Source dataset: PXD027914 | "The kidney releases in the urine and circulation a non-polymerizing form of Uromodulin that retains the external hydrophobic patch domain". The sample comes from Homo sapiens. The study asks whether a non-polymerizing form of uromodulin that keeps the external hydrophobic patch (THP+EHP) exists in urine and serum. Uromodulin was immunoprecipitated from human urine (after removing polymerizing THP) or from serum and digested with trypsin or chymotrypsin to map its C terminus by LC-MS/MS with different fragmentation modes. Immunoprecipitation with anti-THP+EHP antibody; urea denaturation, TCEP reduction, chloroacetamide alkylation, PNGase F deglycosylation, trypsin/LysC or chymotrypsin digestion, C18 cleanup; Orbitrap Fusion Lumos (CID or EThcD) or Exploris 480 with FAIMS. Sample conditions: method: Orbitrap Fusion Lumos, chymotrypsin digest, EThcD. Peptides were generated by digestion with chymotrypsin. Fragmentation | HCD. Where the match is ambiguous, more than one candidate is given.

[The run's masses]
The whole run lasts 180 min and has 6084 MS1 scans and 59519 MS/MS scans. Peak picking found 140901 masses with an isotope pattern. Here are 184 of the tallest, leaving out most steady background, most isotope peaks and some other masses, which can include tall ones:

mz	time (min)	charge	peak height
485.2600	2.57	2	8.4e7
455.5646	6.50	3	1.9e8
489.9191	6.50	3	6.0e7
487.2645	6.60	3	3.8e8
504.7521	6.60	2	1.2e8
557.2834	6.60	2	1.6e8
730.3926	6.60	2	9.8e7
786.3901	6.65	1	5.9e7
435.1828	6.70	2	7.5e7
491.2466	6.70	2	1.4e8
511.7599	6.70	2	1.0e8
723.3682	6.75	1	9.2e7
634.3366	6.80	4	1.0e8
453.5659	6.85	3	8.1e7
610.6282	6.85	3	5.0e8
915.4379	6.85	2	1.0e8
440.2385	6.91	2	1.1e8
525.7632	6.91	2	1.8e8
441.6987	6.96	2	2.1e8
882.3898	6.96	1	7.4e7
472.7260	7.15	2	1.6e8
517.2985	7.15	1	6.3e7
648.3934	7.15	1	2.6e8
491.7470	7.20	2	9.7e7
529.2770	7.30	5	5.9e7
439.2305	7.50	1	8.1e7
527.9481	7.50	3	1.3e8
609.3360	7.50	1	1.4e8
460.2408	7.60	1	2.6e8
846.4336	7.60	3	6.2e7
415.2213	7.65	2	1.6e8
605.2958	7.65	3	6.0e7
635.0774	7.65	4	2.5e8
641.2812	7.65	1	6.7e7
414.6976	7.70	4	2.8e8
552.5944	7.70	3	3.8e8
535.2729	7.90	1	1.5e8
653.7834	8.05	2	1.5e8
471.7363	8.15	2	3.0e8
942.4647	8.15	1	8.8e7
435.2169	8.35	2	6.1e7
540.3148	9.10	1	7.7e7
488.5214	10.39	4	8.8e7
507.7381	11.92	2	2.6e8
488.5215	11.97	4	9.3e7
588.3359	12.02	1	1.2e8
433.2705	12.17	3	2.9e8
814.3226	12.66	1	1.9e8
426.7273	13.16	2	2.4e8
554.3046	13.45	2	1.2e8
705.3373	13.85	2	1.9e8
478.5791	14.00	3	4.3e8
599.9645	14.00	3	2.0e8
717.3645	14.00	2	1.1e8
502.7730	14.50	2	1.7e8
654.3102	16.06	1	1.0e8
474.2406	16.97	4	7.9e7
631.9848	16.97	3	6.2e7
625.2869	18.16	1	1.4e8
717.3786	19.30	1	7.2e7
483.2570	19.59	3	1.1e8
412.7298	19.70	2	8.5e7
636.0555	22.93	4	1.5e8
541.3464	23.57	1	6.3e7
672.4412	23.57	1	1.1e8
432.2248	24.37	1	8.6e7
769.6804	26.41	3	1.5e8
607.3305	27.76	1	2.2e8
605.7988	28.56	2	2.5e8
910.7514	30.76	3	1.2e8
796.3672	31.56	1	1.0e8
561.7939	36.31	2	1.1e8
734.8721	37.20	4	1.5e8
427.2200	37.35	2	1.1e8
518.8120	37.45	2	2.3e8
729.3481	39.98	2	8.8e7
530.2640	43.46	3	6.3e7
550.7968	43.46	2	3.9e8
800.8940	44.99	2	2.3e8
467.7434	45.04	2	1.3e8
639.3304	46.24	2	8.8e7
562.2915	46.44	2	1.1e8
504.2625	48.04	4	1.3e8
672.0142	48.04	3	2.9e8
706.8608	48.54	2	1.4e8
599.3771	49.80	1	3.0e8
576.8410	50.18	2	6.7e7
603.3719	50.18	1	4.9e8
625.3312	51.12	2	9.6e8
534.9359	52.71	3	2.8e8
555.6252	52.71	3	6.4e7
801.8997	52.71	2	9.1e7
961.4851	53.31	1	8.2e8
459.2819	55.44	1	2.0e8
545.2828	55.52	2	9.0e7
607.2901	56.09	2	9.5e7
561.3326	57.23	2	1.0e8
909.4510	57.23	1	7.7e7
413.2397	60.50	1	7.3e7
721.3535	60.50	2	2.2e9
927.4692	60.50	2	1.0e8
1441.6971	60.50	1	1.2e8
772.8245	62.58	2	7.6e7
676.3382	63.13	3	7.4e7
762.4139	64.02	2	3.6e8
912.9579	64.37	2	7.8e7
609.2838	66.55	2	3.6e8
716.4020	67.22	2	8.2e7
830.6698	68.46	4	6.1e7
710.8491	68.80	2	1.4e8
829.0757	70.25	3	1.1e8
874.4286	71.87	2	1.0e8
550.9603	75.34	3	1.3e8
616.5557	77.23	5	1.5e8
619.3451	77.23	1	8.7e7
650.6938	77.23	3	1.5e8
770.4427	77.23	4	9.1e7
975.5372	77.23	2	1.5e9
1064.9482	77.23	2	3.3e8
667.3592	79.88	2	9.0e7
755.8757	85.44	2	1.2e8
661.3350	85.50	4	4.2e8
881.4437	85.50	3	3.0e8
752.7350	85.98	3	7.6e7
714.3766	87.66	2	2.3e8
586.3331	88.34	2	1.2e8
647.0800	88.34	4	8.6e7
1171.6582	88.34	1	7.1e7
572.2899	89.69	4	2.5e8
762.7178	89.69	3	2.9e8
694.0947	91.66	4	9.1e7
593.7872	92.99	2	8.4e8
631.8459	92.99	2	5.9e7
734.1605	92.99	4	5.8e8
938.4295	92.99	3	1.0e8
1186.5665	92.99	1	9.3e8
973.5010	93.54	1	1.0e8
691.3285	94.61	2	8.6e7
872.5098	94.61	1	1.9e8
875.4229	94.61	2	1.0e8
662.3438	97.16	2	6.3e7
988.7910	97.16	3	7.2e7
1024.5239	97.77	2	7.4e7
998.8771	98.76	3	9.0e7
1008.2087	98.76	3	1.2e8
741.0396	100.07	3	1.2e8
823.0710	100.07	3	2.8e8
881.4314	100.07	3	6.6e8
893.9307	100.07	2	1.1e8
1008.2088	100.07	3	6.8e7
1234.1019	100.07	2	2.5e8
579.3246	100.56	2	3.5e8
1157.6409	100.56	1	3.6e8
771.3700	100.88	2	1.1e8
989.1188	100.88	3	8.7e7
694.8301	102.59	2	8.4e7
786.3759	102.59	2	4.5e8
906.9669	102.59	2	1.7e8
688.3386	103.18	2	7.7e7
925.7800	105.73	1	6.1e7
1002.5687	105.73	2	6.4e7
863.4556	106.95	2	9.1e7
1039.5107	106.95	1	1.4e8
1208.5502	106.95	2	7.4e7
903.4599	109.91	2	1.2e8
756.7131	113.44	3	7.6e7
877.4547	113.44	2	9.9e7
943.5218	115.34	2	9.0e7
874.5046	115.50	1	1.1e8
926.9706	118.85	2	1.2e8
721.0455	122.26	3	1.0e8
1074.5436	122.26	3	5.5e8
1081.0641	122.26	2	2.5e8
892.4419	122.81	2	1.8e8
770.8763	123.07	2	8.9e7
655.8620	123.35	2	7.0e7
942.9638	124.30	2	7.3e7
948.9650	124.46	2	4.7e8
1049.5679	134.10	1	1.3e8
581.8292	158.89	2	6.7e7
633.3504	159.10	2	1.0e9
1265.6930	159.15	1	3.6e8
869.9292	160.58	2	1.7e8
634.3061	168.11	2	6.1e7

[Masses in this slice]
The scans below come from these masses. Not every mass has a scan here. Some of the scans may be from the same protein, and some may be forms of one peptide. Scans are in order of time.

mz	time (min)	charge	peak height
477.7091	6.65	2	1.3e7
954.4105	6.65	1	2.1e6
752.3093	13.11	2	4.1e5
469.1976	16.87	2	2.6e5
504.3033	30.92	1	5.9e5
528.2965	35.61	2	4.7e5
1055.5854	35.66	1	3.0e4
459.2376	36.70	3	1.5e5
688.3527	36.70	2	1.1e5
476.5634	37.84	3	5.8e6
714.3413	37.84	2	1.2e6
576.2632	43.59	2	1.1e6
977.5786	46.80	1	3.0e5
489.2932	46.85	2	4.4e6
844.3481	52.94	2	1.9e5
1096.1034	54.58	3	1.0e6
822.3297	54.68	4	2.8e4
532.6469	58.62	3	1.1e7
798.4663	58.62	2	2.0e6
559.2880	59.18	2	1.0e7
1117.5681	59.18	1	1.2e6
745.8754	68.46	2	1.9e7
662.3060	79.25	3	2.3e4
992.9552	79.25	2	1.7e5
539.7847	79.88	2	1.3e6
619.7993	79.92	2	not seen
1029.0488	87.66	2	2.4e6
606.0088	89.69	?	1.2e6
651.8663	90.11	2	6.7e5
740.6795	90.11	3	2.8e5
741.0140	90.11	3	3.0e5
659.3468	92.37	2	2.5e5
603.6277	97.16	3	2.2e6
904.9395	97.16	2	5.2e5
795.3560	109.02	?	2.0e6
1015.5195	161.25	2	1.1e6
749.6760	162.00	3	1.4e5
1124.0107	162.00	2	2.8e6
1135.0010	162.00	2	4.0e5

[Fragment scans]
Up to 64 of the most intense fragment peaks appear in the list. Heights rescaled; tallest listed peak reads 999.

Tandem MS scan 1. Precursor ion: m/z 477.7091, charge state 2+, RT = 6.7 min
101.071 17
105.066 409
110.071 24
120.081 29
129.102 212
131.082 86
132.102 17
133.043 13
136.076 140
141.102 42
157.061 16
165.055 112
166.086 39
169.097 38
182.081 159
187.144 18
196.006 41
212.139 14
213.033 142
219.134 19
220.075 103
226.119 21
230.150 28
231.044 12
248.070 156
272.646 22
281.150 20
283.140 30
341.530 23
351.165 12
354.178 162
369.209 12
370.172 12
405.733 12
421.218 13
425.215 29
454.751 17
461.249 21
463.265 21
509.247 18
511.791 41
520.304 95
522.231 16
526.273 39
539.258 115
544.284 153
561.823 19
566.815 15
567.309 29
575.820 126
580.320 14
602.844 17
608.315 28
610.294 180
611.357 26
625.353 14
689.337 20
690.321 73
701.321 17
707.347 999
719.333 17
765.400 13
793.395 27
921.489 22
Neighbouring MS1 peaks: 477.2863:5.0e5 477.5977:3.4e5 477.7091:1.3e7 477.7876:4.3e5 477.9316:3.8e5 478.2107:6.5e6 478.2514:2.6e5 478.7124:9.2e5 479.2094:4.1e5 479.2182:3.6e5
Peptide: SC(cam)PANSRY
Est. probability: 0.99
From: IgGFc-binding protein (FCGBP, Q9Y6R7)
Peak identities:
182.081  y1
425.215  y3
539.258  y4
610.294  y5
707.347  y6
354.178  y6++
248.070  b2
522.231  y4-NH3
689.337  y6-H2O
690.321  y6-NH3
220.075  a2
141.102  int(PA-CO)
169.097  int(PA)
283.140  int(PAN)
370.172  int(PANS)
526.273  int(PANSR)
133.043  Imm-C(cam)
136.076  Imm-Y

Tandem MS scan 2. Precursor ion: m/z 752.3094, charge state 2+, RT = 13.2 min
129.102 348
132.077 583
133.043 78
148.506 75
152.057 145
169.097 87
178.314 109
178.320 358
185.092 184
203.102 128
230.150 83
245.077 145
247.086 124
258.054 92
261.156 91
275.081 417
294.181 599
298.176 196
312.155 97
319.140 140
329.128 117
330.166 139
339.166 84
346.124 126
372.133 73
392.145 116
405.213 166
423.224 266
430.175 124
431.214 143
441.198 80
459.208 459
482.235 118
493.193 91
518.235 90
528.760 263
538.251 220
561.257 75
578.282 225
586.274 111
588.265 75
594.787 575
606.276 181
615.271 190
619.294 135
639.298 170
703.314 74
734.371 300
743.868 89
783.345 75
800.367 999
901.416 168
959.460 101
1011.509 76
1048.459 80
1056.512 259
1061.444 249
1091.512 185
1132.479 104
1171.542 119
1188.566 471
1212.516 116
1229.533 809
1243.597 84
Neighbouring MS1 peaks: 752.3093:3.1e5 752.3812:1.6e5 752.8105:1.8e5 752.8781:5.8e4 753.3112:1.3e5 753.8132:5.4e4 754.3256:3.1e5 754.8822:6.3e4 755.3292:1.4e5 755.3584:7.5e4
Peptide: NC(cam)PAC(cam)TPGQAQHY
Est. probability: 0.99
From: IgGFc-binding protein (FCGBP, Q9Y6R7)
Peak identities:
319.140  y2
518.235  y4
703.314  y6
800.367  y7
901.416  y8
1061.444  y9
1132.479  y10
1229.533  y11
615.271  y11++
275.081  b2
372.133  b3
430.175  y3-NH3
783.345  y7-NH3
1212.516  y11-NH3
258.054  b2-NH3
247.086  a2
329.128  int(C(cam)PA)
482.235  int(PGQAQ)
619.294  int(PGQAQH)
133.043  Imm-C(cam)

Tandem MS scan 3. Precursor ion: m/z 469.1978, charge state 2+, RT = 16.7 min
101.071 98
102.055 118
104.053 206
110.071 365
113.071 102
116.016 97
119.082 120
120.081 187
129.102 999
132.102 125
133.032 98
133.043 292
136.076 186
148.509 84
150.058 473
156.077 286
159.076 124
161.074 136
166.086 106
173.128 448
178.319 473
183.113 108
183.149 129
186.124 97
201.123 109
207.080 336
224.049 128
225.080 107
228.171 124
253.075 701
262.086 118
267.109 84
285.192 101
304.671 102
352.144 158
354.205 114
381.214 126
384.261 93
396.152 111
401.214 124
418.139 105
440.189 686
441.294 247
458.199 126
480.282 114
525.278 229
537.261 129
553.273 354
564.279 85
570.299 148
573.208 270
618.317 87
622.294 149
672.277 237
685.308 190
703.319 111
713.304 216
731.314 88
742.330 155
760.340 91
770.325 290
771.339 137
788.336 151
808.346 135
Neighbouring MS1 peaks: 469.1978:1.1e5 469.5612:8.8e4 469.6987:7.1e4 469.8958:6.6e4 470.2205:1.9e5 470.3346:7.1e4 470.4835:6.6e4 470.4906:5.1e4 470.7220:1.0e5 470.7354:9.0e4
Peptide: EGDRLC(cam)GM
Est. probability: 0.99
From: IgGFc-binding protein (FCGBP, Q9Y6R7)
Peak identities:
150.058  y1
207.080  y2
808.346  y7
458.199  b4
731.314  b6
788.336  b7
440.189  b4-H2O
553.273  b5-H2O
713.304  b6-H2O
770.325  b7-H2O
102.055  a1
159.076  a2
703.319  a6
760.340  a7
104.053  Imm-M
133.043  Imm-C(cam)

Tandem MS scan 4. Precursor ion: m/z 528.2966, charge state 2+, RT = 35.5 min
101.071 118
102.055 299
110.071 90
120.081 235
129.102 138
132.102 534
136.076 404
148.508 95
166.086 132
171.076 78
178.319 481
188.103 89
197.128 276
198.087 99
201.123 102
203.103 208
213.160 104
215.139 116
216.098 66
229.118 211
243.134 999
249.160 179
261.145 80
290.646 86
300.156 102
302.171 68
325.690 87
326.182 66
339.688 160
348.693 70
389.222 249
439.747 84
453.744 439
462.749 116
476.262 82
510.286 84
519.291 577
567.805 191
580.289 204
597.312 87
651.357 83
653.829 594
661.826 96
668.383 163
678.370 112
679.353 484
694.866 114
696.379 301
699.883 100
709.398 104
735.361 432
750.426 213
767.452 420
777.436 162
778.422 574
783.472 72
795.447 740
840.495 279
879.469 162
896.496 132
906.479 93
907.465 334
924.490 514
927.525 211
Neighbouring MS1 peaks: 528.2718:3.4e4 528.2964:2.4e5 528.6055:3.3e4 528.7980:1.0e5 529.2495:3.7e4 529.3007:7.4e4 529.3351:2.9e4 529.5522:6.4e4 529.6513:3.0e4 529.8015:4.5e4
Peptide: QSGPRAVVEL
Est. probability: 0.99
From: IgGFc-binding protein (FCGBP, Q9Y6R7)
Peak identities:
132.102  y1
261.145  y2
783.472  y7
840.495  y8
927.525  y9
216.098  b2
597.312  b6
696.379  b7
348.693  b7++
795.447  b8
924.490  b9
462.749  b9++
243.134  y2-H2O
198.087  b2-H2O
580.289  b6-NH3
290.646  b6-NH3++
678.370  b7-H2O
679.353  b7-NH3
339.688  b7-H2O++
777.436  b8-H2O
778.422  b8-NH3
389.222  b8-H2O++
906.479  b9-H2O
907.465  b9-NH3
453.744  b9-H2O++
101.071  a1
188.103  a2
668.383  a7
767.452  a8
896.496  a9
519.291  parent-H2O++
201.123  int(VE-CO)
229.118  int(VE)
102.055  Imm-E

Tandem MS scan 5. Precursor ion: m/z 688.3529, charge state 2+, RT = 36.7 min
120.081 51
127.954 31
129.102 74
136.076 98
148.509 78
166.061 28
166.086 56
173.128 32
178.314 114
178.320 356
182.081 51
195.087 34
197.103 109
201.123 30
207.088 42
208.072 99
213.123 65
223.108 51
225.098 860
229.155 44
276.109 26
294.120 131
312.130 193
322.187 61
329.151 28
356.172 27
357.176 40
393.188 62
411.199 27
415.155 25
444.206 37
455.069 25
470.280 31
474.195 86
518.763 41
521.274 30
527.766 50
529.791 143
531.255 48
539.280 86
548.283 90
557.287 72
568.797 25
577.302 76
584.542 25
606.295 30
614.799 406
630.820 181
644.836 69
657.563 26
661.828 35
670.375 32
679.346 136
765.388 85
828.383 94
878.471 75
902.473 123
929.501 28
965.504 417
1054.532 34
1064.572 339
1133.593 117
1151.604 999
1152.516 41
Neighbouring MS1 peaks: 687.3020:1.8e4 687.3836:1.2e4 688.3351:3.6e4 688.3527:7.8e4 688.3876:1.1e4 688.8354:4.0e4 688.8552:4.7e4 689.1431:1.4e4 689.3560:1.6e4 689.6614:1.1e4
Peptide: SHSVSLTRGEVGF
Est. probability: 0.99
From: IgGFc-binding protein (FCGBP, Q9Y6R7)
Peak identities:
166.086  y1
223.108  y2
765.388  y7
878.471  y8
965.504  y9
1064.572  y10
1151.604  y11
644.836  y12++
225.098  b2
312.130  b3
411.199  b4
1054.532  b10
527.766  b10++
577.302  b11++
1133.593  y11-H2O
207.088  b2-H2O
294.120  b3-H2O
393.188  b4-H2O
518.763  b10-H2O++
197.103  a2
679.346  parent-H2O++
173.128  int(SL-CO)
201.123  int(SL)
120.081  Imm-F

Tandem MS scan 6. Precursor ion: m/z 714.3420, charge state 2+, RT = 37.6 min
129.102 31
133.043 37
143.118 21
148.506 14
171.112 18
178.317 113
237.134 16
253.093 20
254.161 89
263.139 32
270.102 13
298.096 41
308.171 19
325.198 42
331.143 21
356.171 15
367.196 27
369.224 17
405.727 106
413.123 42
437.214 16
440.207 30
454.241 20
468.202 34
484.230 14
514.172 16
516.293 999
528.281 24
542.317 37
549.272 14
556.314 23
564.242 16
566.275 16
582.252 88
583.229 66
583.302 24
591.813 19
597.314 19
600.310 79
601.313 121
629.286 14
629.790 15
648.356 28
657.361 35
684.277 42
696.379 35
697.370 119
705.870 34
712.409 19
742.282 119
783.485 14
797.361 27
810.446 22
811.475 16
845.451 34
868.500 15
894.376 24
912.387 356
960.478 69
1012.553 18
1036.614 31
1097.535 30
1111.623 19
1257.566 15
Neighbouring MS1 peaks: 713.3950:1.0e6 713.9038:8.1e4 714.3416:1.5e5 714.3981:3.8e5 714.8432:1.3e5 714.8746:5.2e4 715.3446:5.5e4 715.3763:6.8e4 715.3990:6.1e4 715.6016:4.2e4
Peptide: AVC(cam)HDTLDPRPF
Est. probability: 0.99
From: IgGFc-binding protein (FCGBP, Q9Y6R7)
Peak identities:
263.139  y2
516.293  y4
845.451  y7
960.478  y8
1097.535  y9
549.272  y9++
1257.566  y10
629.286  y10++
171.112  b2
331.143  b3
468.202  b4
583.229  b5
684.277  b6
797.361  b7
912.387  b8
894.376  b8-H2O
143.118  a2
440.207  a4
253.093  int(HD)
254.161  int(PR)
270.102  int(C(cam)H-CO)
298.096  int(C(cam)H)
413.123  int(C(cam)HD)
514.172  int(C(cam)HDT)
133.043  Imm-C(cam)
629.790  y10++ isotope

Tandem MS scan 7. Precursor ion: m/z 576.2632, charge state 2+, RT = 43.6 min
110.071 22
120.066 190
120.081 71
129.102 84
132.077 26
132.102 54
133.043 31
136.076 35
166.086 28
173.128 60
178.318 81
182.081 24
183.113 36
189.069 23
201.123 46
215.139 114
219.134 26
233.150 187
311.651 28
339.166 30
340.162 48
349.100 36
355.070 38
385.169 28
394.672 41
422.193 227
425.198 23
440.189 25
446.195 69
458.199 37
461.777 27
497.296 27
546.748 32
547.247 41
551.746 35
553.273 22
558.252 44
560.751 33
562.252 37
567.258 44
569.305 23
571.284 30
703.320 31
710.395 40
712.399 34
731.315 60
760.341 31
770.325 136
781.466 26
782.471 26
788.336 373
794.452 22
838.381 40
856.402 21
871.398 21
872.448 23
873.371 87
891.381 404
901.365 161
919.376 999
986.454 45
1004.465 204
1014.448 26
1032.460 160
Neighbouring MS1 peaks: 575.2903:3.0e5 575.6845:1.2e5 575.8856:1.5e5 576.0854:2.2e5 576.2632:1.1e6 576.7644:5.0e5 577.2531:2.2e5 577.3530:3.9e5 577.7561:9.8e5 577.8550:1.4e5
Against scan 3, the neutral mass is about 214.13 Da heavier. Recurring here: scan 3's b4, b6 and b7.
Peptide: EGDRLC(cam)GMLT
Est. probability: 0.99
From: IgGFc-binding protein (FCGBP, Q9Y6R7)
Peak identities:
120.066  y1
233.150  y2
458.199  b4
571.284  b5
731.315  b6
788.336  b7
394.672  b7++
919.376  b8
1032.460  b9
215.139  y2-H2O
1004.465  y9-H2O
440.189  b4-H2O
553.273  b5-H2O
770.325  b7-H2O
901.365  b8-H2O
1014.448  b9-H2O
703.320  a6
760.341  a7
891.381  a8
567.258  parent-H2O++
189.069  int(GM)
349.100  int(C(cam)GM)
133.043  Imm-C(cam)

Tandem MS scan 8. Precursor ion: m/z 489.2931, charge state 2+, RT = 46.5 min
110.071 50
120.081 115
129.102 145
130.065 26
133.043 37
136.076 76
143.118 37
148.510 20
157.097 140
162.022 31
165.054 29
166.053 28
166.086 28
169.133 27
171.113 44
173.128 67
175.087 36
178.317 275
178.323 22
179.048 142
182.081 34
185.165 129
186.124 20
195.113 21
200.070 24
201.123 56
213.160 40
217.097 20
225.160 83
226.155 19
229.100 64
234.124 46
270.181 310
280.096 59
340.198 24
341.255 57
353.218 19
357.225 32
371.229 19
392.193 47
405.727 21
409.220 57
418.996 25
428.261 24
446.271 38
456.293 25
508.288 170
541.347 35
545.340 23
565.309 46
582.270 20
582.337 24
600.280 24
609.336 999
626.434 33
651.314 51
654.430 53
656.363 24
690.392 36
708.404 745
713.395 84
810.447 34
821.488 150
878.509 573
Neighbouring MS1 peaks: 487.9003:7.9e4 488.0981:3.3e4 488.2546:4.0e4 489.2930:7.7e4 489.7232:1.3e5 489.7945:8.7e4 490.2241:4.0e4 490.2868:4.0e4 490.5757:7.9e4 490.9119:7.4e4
Peptide: VGLVTVRAY
Est. probability: 0.99
From: IgGFc-binding protein (FCGBP, Q9Y6R7)
Peak identities:
182.081  y1
409.220  y3
508.288  y4
609.336  y5
708.404  y6
821.488  y7
878.509  y8
157.097  b2
270.181  b3
392.193  y3-NH3
690.392  y6-H2O
129.102  a2
143.118  int(GL-CO)
171.113  int(GL)
173.128  int(VT-CO)
185.165  int(LV-CO)
201.123  int(VT)
213.160  int(LV)
357.225  int(TVR)
371.229  int(GLVT)
428.261  int(TVRA)
456.293  int(VTVR)
136.076  Imm-Y

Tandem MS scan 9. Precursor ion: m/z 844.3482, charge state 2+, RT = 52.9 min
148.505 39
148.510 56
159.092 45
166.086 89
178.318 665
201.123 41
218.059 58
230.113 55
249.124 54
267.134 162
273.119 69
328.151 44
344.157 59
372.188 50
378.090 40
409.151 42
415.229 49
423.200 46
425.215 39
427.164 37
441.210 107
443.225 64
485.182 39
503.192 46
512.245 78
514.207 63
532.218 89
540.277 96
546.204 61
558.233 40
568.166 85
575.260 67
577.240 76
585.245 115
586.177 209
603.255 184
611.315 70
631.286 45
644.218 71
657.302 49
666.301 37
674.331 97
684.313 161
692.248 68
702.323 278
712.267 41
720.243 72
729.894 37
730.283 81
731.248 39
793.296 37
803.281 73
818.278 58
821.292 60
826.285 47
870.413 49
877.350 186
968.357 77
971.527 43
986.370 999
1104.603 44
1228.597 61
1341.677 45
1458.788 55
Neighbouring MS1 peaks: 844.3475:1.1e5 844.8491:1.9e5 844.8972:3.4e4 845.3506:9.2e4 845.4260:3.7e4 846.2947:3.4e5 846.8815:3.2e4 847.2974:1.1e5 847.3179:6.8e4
Peptide: VASGGAC(cam)VPASSC(cam)GC(cam)TF
Est. probability: 0.99
From: IgGFc-binding protein (FCGBP, Q9Y6R7)
Peak identities:
166.086  y1
267.134  y2
427.164  y3
644.218  y5
731.248  y6
818.278  y7
986.370  y9
372.188  b5
443.225  b6
603.255  b7
702.323  b8
870.413  b10
249.124  y2-H2O
409.151  y3-H2O
968.357  y9-H2O
425.215  b6-H2O
585.245  b7-H2O
684.313  b8-H2O
415.229  a6
575.260  a7
674.331  a8
218.059  int(C(cam)G)
273.119  int(ASGG)
378.090  int(C(cam)GC(cam))
503.192  int(PASSC(cam))

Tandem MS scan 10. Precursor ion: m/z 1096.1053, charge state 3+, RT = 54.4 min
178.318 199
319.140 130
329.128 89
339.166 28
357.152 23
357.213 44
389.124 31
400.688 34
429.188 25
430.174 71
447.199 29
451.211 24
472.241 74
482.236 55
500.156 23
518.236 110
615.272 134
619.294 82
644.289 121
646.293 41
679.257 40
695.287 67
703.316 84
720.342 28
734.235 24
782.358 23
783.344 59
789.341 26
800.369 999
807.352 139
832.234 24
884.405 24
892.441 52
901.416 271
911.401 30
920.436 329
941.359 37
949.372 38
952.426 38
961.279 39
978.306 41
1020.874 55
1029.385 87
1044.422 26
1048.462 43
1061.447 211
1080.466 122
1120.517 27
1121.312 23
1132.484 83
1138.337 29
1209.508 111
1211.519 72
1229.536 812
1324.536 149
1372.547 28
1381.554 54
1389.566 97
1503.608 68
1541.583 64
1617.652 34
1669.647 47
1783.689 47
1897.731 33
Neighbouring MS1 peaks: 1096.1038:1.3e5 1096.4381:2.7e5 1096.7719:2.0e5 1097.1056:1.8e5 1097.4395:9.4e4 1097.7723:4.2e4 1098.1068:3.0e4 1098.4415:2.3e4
Relative to scan 2, this peptide measures about 1782.69 Da heavier. Shared peaks include scan 2's y4, y6, y7, y8, y9, y10, y11 and y11++.
Peptide: KLDDGDYLC(cam)EDGC(cam)QNNC(cam)PAC(cam)TPGQAQHY
Est. probability: 0.99
From: IgGFc-binding protein (FCGBP, Q9Y6R7)
Peak identities:
319.140  y2
447.199  y3
518.236  y4
646.293  y5
703.316  y6
800.369  y7
400.688  y7++
901.416  y8
451.211  y8++
1061.447  y9
1132.484  y10
1229.536  y11
615.272  y11++
1389.566  y12
695.287  y12++
1503.608  y13
1617.652  y14
357.213  b3
472.241  b4
644.289  b6
807.352  b7
920.436  b8
1080.466  b9
1209.508  b10
1324.536  b11
1381.554  b12
1541.583  b13
1669.647  b14
1783.689  b15
1897.731  b16
949.372  b16++
1029.385  b17++
429.188  y3-H2O
430.174  y3-NH3
783.344  y7-NH3
1044.422  y9-NH3
1211.519  y11-H2O
1372.547  y12-NH3
789.341  b7-H2O
1020.874  b17-NH3++
892.441  a8
329.128  int(C(cam)PA)
357.152  int(QNN)
389.124  int(NNC(cam))
482.236  int(PGQAQ)
619.294  int(PGQAQH)

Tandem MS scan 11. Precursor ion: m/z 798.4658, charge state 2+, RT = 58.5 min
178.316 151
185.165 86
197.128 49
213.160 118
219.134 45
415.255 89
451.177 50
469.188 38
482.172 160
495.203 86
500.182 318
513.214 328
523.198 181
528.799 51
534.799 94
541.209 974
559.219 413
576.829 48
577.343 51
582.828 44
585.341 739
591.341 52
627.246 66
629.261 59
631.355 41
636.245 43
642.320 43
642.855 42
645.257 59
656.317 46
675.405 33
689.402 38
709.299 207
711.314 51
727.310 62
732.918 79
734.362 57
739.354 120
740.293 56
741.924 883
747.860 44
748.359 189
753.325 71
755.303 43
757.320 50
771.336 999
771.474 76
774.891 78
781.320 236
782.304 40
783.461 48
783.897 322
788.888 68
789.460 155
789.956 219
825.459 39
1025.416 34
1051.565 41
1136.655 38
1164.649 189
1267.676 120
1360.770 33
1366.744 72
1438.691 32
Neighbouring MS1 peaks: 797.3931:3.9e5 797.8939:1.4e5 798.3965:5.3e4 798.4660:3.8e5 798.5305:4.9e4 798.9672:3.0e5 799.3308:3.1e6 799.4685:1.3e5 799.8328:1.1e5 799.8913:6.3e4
Peptide: VLVDNQRSRLPVSL
Est. probability: 0.99
From: IgGFc-binding protein (FCGBP, Q9Y6R7)
Peak identities:
219.134  y2
415.255  y4
771.474  y7
585.341  y10++
642.855  y11++
213.160  b2
825.459  b7
534.799  b9++
591.341  b10++
689.402  b12++
732.918  b13++
576.829  y10-NH3++
1267.676  y11-NH3
1366.744  y12-NH3
1051.565  b9-NH3
1164.649  b10-NH3
582.828  b10-NH3++
631.355  b11-NH3++
1360.770  b12-NH3
185.165  a2
789.460  parent-H2O++
789.956  parent-NH3++

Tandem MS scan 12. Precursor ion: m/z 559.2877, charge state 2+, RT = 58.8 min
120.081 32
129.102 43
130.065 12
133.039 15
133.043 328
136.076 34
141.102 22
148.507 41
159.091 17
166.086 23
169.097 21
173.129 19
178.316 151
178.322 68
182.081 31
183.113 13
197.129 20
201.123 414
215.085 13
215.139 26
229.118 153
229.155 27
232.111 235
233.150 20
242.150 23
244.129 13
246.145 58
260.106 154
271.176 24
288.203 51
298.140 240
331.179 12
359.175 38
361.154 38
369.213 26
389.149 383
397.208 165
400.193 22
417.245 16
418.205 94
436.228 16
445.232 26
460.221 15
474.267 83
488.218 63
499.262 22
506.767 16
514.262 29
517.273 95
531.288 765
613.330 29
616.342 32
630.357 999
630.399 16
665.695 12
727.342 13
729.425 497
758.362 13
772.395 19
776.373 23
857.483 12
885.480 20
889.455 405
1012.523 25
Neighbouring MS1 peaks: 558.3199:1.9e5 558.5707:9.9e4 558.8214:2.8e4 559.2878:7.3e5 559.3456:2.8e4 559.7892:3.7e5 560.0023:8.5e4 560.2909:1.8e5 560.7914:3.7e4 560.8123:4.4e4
Peptide: DLC(cam)VVGGERL
Est. probability: 0.99
From: IgGFc-binding protein (FCGBP, Q9Y6R7)
Peak identities:
288.203  y2
417.245  y3
474.267  y4
531.288  y5
630.357  y6
729.425  y7
889.455  y8
445.232  y8++
229.118  b2
389.149  b3
488.218  b4
271.176  y2-NH3
514.262  y5-NH3
613.330  y6-NH3
436.228  y8-H2O++
201.123  a2
361.154  a3
460.221  a4
232.111  int(C(cam)V-CO)
260.106  int(C(cam)V)
359.175  int(C(cam)VV)
400.193  int(GGER)
133.043  Imm-C(cam)

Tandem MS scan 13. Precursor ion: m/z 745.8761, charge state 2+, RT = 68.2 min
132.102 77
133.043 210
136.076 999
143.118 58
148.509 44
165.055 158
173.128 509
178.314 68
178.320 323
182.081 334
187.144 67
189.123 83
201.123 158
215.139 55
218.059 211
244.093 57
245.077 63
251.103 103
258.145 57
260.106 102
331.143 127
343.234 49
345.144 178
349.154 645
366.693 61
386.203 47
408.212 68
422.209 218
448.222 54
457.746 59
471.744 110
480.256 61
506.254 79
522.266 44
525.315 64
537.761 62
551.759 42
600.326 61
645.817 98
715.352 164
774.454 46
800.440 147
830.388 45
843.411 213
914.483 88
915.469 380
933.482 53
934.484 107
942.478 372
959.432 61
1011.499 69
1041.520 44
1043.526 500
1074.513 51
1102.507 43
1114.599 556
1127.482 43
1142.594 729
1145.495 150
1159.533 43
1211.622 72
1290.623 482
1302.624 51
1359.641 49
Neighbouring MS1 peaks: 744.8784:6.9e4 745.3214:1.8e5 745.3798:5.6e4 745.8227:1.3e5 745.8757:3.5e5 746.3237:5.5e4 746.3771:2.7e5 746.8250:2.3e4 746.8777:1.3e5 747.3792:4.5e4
Peptide: SLPARFQDQVC(cam)GL
Est. probability: 0.99
From: IgGFc-binding protein (FCGBP, Q9Y6R7)
Peak identities:
132.102  y1
189.123  y2
349.154  y3
448.222  y4
1290.623  y11
645.817  y11++
201.123  b2
525.315  b5
800.440  b7
915.469  b8
1043.526  b9
522.266  b9++
1142.594  b10
1302.624  b11
1359.641  b12
331.143  y3-H2O
173.128  a2
1114.599  a10
600.326  int(PARFQ)
715.352  int(PARFQD)
133.043  Imm-C(cam)
Probable co-eluting peptide: ISGLQSEDEADYY (2+, m/z 745.32): y1 182.081, b3 258.145, y2 345.144, b8 830.388, b9 959.432, b11 1145.495

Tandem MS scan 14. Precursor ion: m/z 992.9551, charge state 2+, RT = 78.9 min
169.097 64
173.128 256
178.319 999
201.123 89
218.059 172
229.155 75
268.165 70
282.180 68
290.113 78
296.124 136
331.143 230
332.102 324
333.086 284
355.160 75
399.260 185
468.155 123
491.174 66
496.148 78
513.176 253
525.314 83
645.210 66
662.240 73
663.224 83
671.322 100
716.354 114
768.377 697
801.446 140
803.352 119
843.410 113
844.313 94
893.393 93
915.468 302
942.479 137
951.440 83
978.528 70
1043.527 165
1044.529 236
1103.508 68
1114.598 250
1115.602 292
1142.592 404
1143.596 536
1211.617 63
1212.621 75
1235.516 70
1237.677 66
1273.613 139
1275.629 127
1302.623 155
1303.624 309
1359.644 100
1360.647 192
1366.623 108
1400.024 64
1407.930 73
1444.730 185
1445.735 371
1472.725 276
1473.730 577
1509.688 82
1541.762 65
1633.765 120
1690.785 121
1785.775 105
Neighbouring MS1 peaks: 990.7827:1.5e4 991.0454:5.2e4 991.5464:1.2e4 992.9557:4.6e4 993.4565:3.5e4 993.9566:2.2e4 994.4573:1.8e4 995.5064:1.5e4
Compared with scan 13, the neutral mass is about 494.16 Da heavier. The peaks in common include that scan's b2, b5, b8, b9, b10, b11 and b12.
Peptide: SLPARFQDQVC(cam)GLC(cam)GNY
Est. probability: 0.99
From: IgGFc-binding protein (FCGBP, Q9Y6R7)
Peak identities:
296.124  y2
513.176  y4
201.123  b2
525.314  b5
915.468  b8
1043.527  b9
1142.592  b10
1302.623  b11
1359.644  b12
1472.725  b13
496.148  y4-NH3
671.322  b12-H2O++
173.128  a2
1114.598  a10
1444.730  a13
282.180  int(LPA)
331.143  int(C(cam)GL)
332.102  int(C(cam)GN)
491.174  int(C(cam)GLC(cam))
1115.602  a10 isotope
1143.596  b10 isotope

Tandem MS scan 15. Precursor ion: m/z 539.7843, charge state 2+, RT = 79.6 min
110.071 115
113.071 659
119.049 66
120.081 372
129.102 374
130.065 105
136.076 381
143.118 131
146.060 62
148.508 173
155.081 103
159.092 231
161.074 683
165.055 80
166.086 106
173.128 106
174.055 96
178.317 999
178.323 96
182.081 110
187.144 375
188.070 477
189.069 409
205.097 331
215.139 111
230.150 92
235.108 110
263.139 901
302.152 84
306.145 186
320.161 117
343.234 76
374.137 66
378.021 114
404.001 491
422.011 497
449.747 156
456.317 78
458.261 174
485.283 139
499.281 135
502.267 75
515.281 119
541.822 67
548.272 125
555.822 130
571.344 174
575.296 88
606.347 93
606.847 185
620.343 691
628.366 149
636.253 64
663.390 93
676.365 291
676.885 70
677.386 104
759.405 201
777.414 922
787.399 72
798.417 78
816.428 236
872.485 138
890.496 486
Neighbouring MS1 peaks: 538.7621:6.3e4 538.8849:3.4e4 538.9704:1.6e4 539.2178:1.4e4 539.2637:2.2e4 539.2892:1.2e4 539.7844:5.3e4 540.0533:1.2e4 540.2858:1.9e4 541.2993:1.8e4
Peptide: GMLTKLDGPF
Est. probability: 0.99
From: IgGFc-binding protein (FCGBP, Q9Y6R7)
Peak identities:
166.086  y1
263.139  y2
320.161  y3
548.272  y5
676.365  y6
777.414  y7
890.496  y8
189.069  b2
302.152  b3
759.405  b7
816.428  b8
872.485  y8-H2O
502.267  y9-H2O++
798.417  b8-H2O
161.074  a2
343.234  int(LTK)
456.317  int(LTKL)
458.261  int(TKLD)
120.081  Imm-F

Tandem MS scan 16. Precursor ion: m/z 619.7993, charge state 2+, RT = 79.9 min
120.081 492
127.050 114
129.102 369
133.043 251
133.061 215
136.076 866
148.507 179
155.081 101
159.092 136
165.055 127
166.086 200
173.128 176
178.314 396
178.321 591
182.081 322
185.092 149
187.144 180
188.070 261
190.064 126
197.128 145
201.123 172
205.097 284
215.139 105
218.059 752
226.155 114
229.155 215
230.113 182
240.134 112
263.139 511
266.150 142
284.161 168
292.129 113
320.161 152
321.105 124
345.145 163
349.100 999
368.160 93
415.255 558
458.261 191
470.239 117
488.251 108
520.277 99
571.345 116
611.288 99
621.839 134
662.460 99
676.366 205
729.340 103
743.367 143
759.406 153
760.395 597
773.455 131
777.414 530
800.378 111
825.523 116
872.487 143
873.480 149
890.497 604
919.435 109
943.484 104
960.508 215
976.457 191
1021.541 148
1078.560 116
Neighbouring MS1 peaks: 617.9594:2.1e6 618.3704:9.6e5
Relative to scan 15, this peptide measures about 160.03 Da heavier. Shared peaks include scan 15's y1, y2, y3, y6, y7 and y8. Moved by the same mass: scan 15's b2 to 349.100 (b3 here), b7 to 919.435 (b8 here), b8 to 976.457 (b9 here).
Peptide: C(cam)GMLTKLDGPF
Est. probability: 0.99
From: IgGFc-binding protein (FCGBP, Q9Y6R7)
Peak identities:
166.086  y1
263.139  y2
320.161  y3
676.366  y6
777.414  y7
890.497  y8
1021.541  y9
1078.560  y10
218.059  b2
349.100  b3
919.435  b8
976.457  b9
759.406  y7-H2O
872.487  y8-H2O
133.043  a1
190.064  a2
321.105  a3
611.288  parent-NH3++
155.081  int(GP)
187.144  int(LT-CO)
197.128  int(LT-H2O)
215.139  int(LT)
458.261  int(TKLD)
120.081  Imm-F

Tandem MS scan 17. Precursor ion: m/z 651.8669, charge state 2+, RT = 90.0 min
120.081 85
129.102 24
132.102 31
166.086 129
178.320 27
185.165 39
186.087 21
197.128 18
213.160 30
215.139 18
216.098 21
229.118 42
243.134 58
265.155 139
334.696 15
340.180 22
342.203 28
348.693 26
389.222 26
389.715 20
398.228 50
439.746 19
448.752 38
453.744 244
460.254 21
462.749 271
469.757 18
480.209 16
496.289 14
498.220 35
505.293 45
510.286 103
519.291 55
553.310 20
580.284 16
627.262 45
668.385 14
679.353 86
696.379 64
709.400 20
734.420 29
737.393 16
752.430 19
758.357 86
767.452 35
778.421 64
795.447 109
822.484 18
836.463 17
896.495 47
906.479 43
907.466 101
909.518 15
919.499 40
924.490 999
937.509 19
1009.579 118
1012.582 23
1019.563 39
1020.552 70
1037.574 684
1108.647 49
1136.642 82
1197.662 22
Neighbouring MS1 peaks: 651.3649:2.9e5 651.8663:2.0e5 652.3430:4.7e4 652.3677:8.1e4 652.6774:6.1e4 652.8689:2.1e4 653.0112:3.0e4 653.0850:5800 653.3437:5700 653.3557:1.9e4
Peptide: QSGPRAVVELVF selected as M+1
Est. probability: 0.99
From: IgGFc-binding protein (FCGBP, Q9Y6R7)
Peak identities:
166.086  y1
265.155  y2
216.098  b2
696.379  b7
348.693  b7++
795.447  b8
398.228  b8++
924.490  b9
462.749  b9++
1037.574  b10
519.291  b10++
1136.642  b11
1012.582  y9-NH3
580.284  b6-NH3
679.353  b7-NH3
340.180  b7-NH3++
778.421  b8-NH3
389.222  b8-H2O++
389.715  b8-NH3++
906.479  b9-H2O
907.466  b9-NH3
453.744  b9-H2O++
1019.563  b10-H2O
1020.552  b10-NH3
510.286  b10-H2O++
668.385  a7
767.452  a8
896.495  a9
1009.579  a10
1108.647  a11
185.165  int(LV-CO)
213.160  int(LV)
215.139  int(EL-CO)
229.118  int(VE)
243.134  int(EL)
342.203  int(VEL)
120.081  Imm-F

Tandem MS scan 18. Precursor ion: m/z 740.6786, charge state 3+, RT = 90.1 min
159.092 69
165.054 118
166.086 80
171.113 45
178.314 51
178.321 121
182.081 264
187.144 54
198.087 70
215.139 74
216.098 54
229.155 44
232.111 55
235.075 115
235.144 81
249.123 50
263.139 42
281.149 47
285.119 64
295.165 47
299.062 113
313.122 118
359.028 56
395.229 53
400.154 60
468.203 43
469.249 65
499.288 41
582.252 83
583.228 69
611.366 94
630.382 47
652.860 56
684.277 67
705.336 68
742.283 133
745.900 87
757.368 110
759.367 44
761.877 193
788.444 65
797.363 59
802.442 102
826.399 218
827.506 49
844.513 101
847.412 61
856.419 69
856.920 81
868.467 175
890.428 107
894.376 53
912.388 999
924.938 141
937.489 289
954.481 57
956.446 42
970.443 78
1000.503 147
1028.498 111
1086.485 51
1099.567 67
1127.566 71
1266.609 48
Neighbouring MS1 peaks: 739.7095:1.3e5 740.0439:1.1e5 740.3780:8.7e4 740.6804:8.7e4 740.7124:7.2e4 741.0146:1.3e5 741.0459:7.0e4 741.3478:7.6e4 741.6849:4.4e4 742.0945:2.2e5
Against scan 6, the neutral mass is about 792.34 Da heavier. Recurring here: scan 6's b2, b4, b5, b6, b7 and b8.
Peptide: AVC(cam)HDTLDPRPFLEQC(cam)VY
Est. probability: 0.99
From: IgGFc-binding protein (FCGBP, Q9Y6R7)
Peak identities:
182.081  y1
281.149  y2
171.113  b2
468.203  b4
583.228  b5
684.277  b6
797.363  b7
912.388  b8
705.336  b12++
761.877  b13++
826.399  b14++
890.428  b15++
970.443  b16++
263.139  y2-H2O
894.376  b8-H2O
611.366  int(PRPFL)

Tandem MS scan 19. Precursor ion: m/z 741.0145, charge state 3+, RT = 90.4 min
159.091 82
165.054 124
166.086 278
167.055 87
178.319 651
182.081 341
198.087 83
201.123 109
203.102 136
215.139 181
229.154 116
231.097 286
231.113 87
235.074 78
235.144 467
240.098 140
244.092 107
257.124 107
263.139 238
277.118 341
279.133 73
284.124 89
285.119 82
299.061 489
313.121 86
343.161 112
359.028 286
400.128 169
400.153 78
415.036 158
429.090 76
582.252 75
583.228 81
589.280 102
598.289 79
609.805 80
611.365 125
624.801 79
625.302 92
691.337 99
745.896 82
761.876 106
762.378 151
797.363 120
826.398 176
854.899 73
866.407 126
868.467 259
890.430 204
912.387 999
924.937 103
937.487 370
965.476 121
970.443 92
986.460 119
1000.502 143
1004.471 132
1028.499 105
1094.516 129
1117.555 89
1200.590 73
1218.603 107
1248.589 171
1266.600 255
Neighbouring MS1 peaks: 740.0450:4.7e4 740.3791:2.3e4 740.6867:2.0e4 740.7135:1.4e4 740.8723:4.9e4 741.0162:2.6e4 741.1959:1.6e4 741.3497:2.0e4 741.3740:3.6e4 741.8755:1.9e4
Peptide: AVC(cam)HDTLDPRPFLEQC(cam)VY selected as M+1
Est. probability: 0.90
From: IgGFc-binding protein (FCGBP, Q9Y6R7)
Peak identities:
182.081  y1
583.228  b5
797.363  b7
912.387  b8
761.876  b13++
826.398  b14++
890.430  b15++
970.443  b16++
263.139  y2-H2O
762.378  b13++ isotope

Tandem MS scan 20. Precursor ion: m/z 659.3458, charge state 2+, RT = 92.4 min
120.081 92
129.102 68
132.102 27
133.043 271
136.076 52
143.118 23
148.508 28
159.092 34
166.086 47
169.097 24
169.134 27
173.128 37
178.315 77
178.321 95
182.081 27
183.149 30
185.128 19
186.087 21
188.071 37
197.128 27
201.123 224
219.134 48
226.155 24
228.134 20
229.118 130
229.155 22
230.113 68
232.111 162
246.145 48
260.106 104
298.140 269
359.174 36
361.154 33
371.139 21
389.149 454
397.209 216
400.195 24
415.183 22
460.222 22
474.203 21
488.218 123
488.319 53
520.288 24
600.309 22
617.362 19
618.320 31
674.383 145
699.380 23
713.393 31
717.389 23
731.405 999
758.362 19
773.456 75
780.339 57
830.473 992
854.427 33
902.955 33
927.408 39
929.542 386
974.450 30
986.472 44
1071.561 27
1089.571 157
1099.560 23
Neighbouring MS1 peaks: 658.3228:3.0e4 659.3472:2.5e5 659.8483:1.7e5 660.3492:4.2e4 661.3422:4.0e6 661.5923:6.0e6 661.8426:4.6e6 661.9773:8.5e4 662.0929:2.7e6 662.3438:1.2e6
Relative to scan 12, the neutral mass is about 200.12 Da heavier. Shared peaks include scan 12's b2, b3 and b4. Moved by the same mass: that scan's y2 to 488.319 (y4 here), y3 to 617.362 (y5 here), y4 to 674.383 (y6 here), y5 to 731.405 (y7 here), y6 to 830.473 (y8 here).
Peptide: DLC(cam)VVGGERLSL
Est. probability: 0.99
From: IgGFc-binding protein (FCGBP, Q9Y6R7)
Peak identities:
132.102  y1
219.134  y2
488.319  y4
617.362  y5
674.383  y6
731.405  y7
830.473  y8
929.542  y9
1089.571  y10
229.118  b2
389.149  b3
488.218  b4
986.472  b9
1099.560  b10
713.393  y7-H2O
1071.561  y10-H2O
371.139  b3-H2O
201.123  a2
361.154  a3
460.222  a4
232.111  int(C(cam)V-CO)
260.106  int(C(cam)V)
359.174  int(C(cam)VV)
400.195  int(GGER)
133.043  Imm-C(cam)

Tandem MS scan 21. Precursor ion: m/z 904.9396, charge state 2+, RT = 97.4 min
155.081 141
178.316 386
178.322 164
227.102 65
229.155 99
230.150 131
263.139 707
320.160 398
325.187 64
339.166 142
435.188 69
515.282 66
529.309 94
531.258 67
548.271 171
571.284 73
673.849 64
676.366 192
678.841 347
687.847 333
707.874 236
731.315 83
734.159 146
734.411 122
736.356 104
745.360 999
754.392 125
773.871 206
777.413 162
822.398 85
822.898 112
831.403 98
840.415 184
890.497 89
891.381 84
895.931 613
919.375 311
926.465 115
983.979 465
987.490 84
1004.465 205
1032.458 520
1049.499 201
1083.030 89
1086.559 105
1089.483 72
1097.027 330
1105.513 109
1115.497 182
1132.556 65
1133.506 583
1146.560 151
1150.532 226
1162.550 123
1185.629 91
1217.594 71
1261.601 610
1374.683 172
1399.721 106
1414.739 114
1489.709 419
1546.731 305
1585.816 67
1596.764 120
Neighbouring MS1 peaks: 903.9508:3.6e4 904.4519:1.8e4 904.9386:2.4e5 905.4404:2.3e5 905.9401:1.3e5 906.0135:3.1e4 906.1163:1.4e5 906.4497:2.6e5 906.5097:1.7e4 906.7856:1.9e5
Relative to scan 16, this peptide measures about 570.28 Da heavier. Shared peaks include that scan's y2, y3, y6, y7 and y8. Shifted by that mass: scan 16's b3 to 919.375 (b8 here), b8 to 1489.709 (b13 here), b9 to 1546.731 (b14 here).
Peptide: EGDRLC(cam)GMLTKLDGPF
Est. probability: 0.99
From: IgGFc-binding protein (FCGBP, Q9Y6R7)
Peak identities:
263.139  y2
320.160  y3
435.188  y4
548.271  y5
676.366  y6
777.413  y7
890.497  y8
754.392  y13++
840.415  y15++
571.284  b5
731.315  b6
919.375  b8
1032.458  b9
1133.506  b10
1261.601  b11
1374.683  b12
687.847  b12++
1489.709  b13
745.360  b13++
1546.731  b14
773.871  b14++
822.398  b15++
831.403  y15-H2O++
1115.497  b10-H2O
678.841  b12-H2O++
736.356  b13-H2O++
891.381  a8
1004.465  a9
1105.513  a10
895.931  parent-H2O++
155.081  int(GP)
230.150  int(TK)
822.898  b15++ isotope

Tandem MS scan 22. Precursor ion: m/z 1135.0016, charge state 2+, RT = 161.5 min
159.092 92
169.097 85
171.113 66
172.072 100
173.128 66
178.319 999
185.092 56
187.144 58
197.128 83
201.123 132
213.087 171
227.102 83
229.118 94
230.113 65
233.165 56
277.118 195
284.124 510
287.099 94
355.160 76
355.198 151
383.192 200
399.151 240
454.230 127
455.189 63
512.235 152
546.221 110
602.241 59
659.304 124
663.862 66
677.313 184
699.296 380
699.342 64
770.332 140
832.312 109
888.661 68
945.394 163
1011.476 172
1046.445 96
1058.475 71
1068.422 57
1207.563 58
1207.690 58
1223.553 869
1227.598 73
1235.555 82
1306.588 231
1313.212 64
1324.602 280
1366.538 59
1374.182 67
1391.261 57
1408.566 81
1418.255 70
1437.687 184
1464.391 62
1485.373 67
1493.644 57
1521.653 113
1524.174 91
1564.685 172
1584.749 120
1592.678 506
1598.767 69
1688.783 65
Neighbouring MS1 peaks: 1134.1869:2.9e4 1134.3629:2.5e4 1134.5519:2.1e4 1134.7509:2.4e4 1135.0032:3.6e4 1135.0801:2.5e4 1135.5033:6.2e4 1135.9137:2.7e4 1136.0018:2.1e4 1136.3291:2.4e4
Peptide: NGDPADDFLTPDGALAPDAVEF, carrying a sodium ion in place of a proton (+21.982 Da) at an undetermined site
Est. probability: 0.40
From: IgGFc-binding protein (FCGBP, Q9Y6R7), if the peptide is right
Peak identities:
677.313  y6
1223.553  y12
1324.602  y13
1437.687  y14
1584.749  y15
172.072  b2
287.099  b3
455.189  b5
832.312  b8
945.394  b9
1046.445  b10
1408.566  b14
1521.653  b15
1592.678  b16
277.118  y2-H2O
659.304  y6-H2O
1306.588  y13-H2O
1493.644  a15
1564.685  a16
284.124  int(DPA)
355.160  int(APDA)
383.192  int(PDAV)
399.151  int(DPAD)
512.235  int(PDAVE)
546.221  int(PADDF)

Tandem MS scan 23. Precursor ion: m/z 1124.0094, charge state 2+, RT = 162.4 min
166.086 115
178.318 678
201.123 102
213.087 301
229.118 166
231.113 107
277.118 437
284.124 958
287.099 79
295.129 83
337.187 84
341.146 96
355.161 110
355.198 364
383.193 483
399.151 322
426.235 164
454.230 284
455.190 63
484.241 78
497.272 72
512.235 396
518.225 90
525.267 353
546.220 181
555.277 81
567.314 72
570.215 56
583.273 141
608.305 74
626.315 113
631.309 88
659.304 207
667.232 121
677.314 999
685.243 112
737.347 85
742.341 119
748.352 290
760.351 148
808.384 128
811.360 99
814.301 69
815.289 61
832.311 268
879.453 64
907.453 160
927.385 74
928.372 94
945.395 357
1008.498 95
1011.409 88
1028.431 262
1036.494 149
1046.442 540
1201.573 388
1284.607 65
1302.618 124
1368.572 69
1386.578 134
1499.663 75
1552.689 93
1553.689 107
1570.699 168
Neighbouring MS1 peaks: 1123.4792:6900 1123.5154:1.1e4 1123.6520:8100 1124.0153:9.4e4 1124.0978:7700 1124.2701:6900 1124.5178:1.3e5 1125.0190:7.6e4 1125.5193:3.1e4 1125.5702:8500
Peptide: NGDPADDFLTPDGALAPDAVEF
Est. probability: 0.99
From: IgGFc-binding protein (FCGBP, Q9Y6R7)
Peak identities:
166.086  y1
295.129  y2
677.314  y6
748.352  y7
1201.573  y12
1302.618  y13
287.099  b3
455.190  b5
570.215  b6
685.243  b7
832.311  b8
945.395  b9
1046.442  b10
1386.578  b14
1499.663  b15
1570.699  b16
277.118  y2-H2O
659.304  y6-H2O
1284.607  y13-H2O
667.232  b7-H2O
814.301  b8-H2O
815.289  b8-NH3
927.385  b9-H2O
928.372  b9-NH3
1028.431  b10-H2O
1368.572  b14-H2O
1552.689  b16-H2O
201.123  int(VE-CO)
213.087  int(DP)
229.118  int(VE)
284.124  int(DPA)
341.146  int(GDPA)
355.161  int(APDA)
383.193  int(PDAV)
399.151  int(DPAD)
454.230  int(PDGAL)
512.235  int(PDAVE)
525.267  int(PDGALA)
546.220  int(PADDF)
1553.689  b16-H2O isotope

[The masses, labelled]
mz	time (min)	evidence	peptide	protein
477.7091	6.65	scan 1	SC(cam)PANSRY	FCGBP
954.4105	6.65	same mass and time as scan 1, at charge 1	SC(cam)PANSRY	FCGBP
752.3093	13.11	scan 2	NC(cam)PAC(cam)TPGQAQHY	FCGBP
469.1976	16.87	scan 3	EGDRLC(cam)GM	FCGBP
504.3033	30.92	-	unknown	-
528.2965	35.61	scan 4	QSGPRAVVEL	FCGBP
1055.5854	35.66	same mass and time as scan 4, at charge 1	QSGPRAVVEL	FCGBP
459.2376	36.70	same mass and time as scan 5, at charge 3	SHSVSLTRGEVGF	FCGBP
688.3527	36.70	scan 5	SHSVSLTRGEVGF	FCGBP
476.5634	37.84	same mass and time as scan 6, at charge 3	AVC(cam)HDTLDPRPF	FCGBP
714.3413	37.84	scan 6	AVC(cam)HDTLDPRPF	FCGBP
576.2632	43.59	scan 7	EGDRLC(cam)GMLT	FCGBP
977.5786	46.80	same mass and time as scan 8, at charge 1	VGLVTVRAY	FCGBP
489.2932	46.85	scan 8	VGLVTVRAY	FCGBP
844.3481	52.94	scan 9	VASGGAC(cam)VPASSC(cam)GC(cam)TF	FCGBP
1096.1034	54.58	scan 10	KLDDGDYLC(cam)EDGC(cam)QNNC(cam)PAC(cam)TPGQAQHY	FCGBP
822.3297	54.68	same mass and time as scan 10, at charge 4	KLDDGDYLC(cam)EDGC(cam)QNNC(cam)PAC(cam)TPGQAQHY	FCGBP
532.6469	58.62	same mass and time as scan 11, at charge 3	VLVDNQRSRLPVSL	FCGBP
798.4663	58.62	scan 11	VLVDNQRSRLPVSL	FCGBP
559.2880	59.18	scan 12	DLC(cam)VVGGERL	FCGBP
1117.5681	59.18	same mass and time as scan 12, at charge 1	DLC(cam)VVGGERL	FCGBP
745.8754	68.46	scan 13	SLPARFQDQVC(cam)GL	FCGBP
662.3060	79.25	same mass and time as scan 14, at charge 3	SLPARFQDQVC(cam)GLC(cam)GNY	FCGBP
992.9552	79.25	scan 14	SLPARFQDQVC(cam)GLC(cam)GNY	FCGBP
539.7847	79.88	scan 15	GMLTKLDGPF	FCGBP
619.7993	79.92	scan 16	C(cam)GMLTKLDGPF	FCGBP
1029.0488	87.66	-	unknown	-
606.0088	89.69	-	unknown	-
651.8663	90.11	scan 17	QSGPRAVVELVF selected as M+1	FCGBP
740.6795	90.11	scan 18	AVC(cam)HDTLDPRPFLEQC(cam)VY	FCGBP
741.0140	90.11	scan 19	AVC(cam)HDTLDPRPFLEQC(cam)VY selected as M+1	FCGBP
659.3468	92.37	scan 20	DLC(cam)VVGGERLSL	FCGBP
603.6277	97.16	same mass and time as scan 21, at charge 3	EGDRLC(cam)GMLTKLDGPF	FCGBP
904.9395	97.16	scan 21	EGDRLC(cam)GMLTKLDGPF	FCGBP
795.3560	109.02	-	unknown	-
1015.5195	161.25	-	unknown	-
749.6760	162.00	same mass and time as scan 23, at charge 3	NGDPADDFLTPDGALAPDAVEF	FCGBP
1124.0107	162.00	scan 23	NGDPADDFLTPDGALAPDAVEF	FCGBP
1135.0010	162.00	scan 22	NGDPADDFLTPDGALAPDAVEF and a sodium ion in place of a proton (+21.982 Da), position not fixed by the fragments (only a guess)	FCGBP, if the peptide is right

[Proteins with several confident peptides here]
- Scans 1, 2, 3, 4, 5, 6, 7, 8, 9, 10, 11, 12, 13, 14, 15, 16, 17, 18, 19, 20, 21 and 23: 21 peptides of IgGFc-binding protein (FCGBP, Q9Y6R7). These scans cover residues 528-563, 572-583, 598-636, 641-714, 744-751 and 787-803 of its 5405 residues. Scan 22 may belong here too.